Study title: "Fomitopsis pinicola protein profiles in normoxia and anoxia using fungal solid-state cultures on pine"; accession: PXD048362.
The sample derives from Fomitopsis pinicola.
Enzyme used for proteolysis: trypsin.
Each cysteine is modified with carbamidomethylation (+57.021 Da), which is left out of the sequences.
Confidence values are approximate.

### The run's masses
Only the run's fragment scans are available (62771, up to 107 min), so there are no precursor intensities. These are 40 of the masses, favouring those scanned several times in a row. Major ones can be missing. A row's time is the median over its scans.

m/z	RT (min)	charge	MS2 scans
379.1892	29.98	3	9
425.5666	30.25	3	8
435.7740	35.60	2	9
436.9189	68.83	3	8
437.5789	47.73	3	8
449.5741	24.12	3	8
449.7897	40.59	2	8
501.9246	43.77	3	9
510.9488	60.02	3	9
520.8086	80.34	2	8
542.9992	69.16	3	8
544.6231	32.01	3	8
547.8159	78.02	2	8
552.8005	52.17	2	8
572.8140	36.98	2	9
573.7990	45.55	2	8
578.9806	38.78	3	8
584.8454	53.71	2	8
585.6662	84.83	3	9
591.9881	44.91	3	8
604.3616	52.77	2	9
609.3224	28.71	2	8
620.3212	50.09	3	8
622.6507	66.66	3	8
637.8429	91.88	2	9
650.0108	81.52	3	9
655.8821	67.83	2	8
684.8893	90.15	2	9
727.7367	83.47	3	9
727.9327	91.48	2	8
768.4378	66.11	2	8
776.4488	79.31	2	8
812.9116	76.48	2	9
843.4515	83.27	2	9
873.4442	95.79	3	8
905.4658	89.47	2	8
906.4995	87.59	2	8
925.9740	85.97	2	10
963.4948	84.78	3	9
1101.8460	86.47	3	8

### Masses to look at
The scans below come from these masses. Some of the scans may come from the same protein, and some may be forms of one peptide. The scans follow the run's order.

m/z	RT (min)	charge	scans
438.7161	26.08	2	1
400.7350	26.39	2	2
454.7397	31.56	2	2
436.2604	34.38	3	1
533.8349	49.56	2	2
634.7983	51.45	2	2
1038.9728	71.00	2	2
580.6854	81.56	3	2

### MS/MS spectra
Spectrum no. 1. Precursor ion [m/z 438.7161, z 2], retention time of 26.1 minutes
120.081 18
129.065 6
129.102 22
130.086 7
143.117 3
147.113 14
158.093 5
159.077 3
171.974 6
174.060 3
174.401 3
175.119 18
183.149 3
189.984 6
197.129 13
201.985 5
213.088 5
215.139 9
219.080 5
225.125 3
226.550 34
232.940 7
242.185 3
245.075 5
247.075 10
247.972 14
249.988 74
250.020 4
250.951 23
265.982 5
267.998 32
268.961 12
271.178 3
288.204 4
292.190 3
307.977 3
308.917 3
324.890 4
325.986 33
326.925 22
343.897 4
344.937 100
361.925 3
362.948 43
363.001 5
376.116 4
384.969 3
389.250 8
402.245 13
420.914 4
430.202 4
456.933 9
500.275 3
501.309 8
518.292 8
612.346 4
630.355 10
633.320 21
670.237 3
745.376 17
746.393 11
Plausible peptides:
1) MDEVGGLR: probable, 90%
Identified fragments:
158.09,y1-NH3
175.12,y1
219.08,a2
247.08,b2
271.18,y2-NH3
288.20,y2
376.12,b3
402.25,y4
430.20,parent-NH3(2+)
501.31,y5
612.35,y6-H2O
630.36,y6
745.38,y7

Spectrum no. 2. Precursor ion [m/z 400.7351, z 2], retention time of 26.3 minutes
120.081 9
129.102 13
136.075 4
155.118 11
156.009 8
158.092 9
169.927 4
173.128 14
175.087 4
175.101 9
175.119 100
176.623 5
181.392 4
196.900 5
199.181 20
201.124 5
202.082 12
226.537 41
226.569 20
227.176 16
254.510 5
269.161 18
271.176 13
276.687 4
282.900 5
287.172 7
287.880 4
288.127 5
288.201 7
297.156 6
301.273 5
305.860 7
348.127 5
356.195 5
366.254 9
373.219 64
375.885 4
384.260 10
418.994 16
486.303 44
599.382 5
Plausible peptides:
1) GGSIIPTR: favoured, 65%
Identified fragments:
158.09,y1-NH3
173.13,internal SI-CO
175.12,y1
199.18,internal II-CO
201.12,internal SI
202.08,b3
227.18,internal II
297.16,b4-H2O
356.20,y3-NH3
373.22,y3
486.30,y4
599.38,y5

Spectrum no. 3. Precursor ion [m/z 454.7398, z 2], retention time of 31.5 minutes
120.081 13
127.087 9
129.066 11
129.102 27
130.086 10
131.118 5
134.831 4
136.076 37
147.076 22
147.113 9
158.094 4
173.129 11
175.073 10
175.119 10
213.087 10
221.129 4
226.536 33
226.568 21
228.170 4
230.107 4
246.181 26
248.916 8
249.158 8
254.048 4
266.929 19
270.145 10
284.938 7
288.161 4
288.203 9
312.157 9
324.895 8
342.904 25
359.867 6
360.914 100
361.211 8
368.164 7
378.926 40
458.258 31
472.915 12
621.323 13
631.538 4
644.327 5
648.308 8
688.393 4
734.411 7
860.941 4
Plausible peptides:
1) SSLYPDVK: secure, 99%
Identified fragments:
129.10,y1-H2O
130.09,y1-NH3
136.08,immonium Y
147.08,a2
147.11,y1
175.07,b2
228.17,y2-H2O
246.18,y2
270.15,b3-H2O
312.16,internal PDV
361.21,y3
458.26,y4
621.32,y5
734.41,y6

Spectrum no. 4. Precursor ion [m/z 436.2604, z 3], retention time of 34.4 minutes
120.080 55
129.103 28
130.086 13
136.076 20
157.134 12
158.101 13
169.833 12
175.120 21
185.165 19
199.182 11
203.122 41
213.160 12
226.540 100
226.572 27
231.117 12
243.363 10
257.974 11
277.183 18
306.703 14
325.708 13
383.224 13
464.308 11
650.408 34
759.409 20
Plausible peptides:
1) MVVIVDPHLKR: secure, 99%
Identified fragments:
175.12,y1
203.12,a2
231.12,b2
277.18,y4(2+)
325.71,y5(2+)
383.22,y6(2+)
650.41,y5

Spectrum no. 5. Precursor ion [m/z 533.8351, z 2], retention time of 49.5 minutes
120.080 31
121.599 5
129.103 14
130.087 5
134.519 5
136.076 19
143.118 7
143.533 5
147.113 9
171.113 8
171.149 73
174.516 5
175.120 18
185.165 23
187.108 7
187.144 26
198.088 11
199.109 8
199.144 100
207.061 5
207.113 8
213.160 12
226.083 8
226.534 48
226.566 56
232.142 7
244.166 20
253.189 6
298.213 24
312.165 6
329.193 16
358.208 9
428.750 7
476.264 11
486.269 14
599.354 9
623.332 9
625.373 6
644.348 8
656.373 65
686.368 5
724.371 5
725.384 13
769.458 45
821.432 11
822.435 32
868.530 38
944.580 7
Plausible peptides:
1) VVVLGLGANPK: secure, 99%
Identified fragments:
129.10,y1-H2O
130.09,y1-NH3
143.12,internal LG-CO
147.11,y1
171.11,internal LG
171.15,a2
185.17,internal VL-CO
199.14,b2
213.16,internal VL
244.17,y2
298.21,b3
358.21,y3
486.27,y5
599.35,y6
656.37,y7
769.46,y8
868.53,y9
Further peaks fit a co-eluting peptide: QDPTFFPGR, charge 2, m/z 532.76; its peaks: y1 175.12, y2 232.14, y3 329.19, y4 476.26, y5 623.33, y7 821.43

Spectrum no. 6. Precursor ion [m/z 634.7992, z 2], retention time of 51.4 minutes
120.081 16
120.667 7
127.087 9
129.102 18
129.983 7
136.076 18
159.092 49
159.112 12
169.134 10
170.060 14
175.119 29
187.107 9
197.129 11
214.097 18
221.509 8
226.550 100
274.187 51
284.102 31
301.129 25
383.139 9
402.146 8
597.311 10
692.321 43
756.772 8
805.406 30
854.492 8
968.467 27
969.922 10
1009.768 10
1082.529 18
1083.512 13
Plausible peptides:
1) WNYISTDDVR: secure, 99%
Identified fragments:
136.08,immonium Y
159.09,immonium W
175.12,y1
274.19,y2
284.10,b2-NH3
301.13,b2
692.32,y6
805.41,y7
968.47,y8

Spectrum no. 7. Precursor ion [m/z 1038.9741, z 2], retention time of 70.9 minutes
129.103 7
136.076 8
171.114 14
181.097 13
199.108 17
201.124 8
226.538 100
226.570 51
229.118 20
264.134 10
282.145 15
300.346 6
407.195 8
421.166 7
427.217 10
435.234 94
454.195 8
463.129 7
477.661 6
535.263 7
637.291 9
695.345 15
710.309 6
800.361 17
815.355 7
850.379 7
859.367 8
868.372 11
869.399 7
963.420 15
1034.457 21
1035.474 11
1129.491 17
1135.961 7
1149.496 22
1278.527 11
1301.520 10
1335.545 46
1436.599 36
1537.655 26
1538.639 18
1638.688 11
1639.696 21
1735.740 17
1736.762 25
Plausible peptides:
1) LDLPTTTGEDAYYSDPYR: secure, 99%
Identified fragments:
136.08,immonium Y
171.11,internal PT-CO
181.10,internal PT-H2O
199.11,internal PT
201.12,a2
229.12,b2
427.22,internal DLPT
435.23,y3
637.29,y5
800.36,y6
859.37,y15-H2O(2+)
868.37,y15(2+)
963.42,y7
1034.46,y8
1149.50,y9
1278.53,y10
1335.55,y11
1436.60,y12
1537.66,y13
1638.69,y14
1639.70,y14 M+1
1735.74,y15

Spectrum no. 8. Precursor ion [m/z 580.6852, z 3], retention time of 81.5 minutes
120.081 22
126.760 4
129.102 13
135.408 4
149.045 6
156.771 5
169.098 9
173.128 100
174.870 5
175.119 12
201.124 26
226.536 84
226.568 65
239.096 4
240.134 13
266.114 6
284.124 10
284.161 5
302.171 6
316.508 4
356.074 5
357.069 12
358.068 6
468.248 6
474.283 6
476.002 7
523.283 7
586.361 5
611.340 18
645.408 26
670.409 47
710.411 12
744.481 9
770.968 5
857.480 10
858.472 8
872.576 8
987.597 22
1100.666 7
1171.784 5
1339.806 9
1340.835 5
Plausible peptides:
1) TVTVPAALDKVPLFIR: secure, 99%
Identified fragments:
120.08,immonium F
169.10,internal PA
173.13,a2
175.12,y1
201.12,b2
240.13,internal PAA
284.16,b3-H2O
302.17,b3
468.25,internal PAALD
586.36,y10(2+)
645.41,y5
670.41,y12(2+)
744.48,y6
872.58,y7
987.60,y8
1339.81,y12

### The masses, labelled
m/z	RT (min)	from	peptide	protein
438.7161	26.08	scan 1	MDEVGGLR	Glucosidase II subunit alpha (S8ECS5)
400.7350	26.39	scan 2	GGSIIPTR (uncertain)	Glucosidase II subunit alpha (S8ECS5), if the peptide is right
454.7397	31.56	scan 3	SSLYPDVK	Glucosidase II subunit alpha (S8ECS5)
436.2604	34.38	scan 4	MVVIVDPHLKR	Glucosidase II subunit alpha (S8ECS5)
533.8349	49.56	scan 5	VVVLGLGANPK	Glucosidase II subunit alpha (S8ECS5)
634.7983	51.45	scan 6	WNYISTDDVR	Glucosidase II subunit alpha (S8ECS5)
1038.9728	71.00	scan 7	LDLPTTTGEDAYYSDPYR	Glucosidase II subunit alpha (S8ECS5)
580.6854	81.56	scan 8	TVTVPAALDKVPLFIR	Glucosidase II subunit alpha (S8ECS5)

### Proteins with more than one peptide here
- Scans 1, 3, 4, 5, 6, 7 and 8: 7 peptides of Glucosidase II subunit alpha (FOMPIDRAFT_158335, S8ECS5, Fomitopsis schrenkii). These scans cover residues 75-82, 99-106, 260-277, 382-391, 444-454, 780-795 and 905-915 of its 964 residues. Scan 2 may belong here too.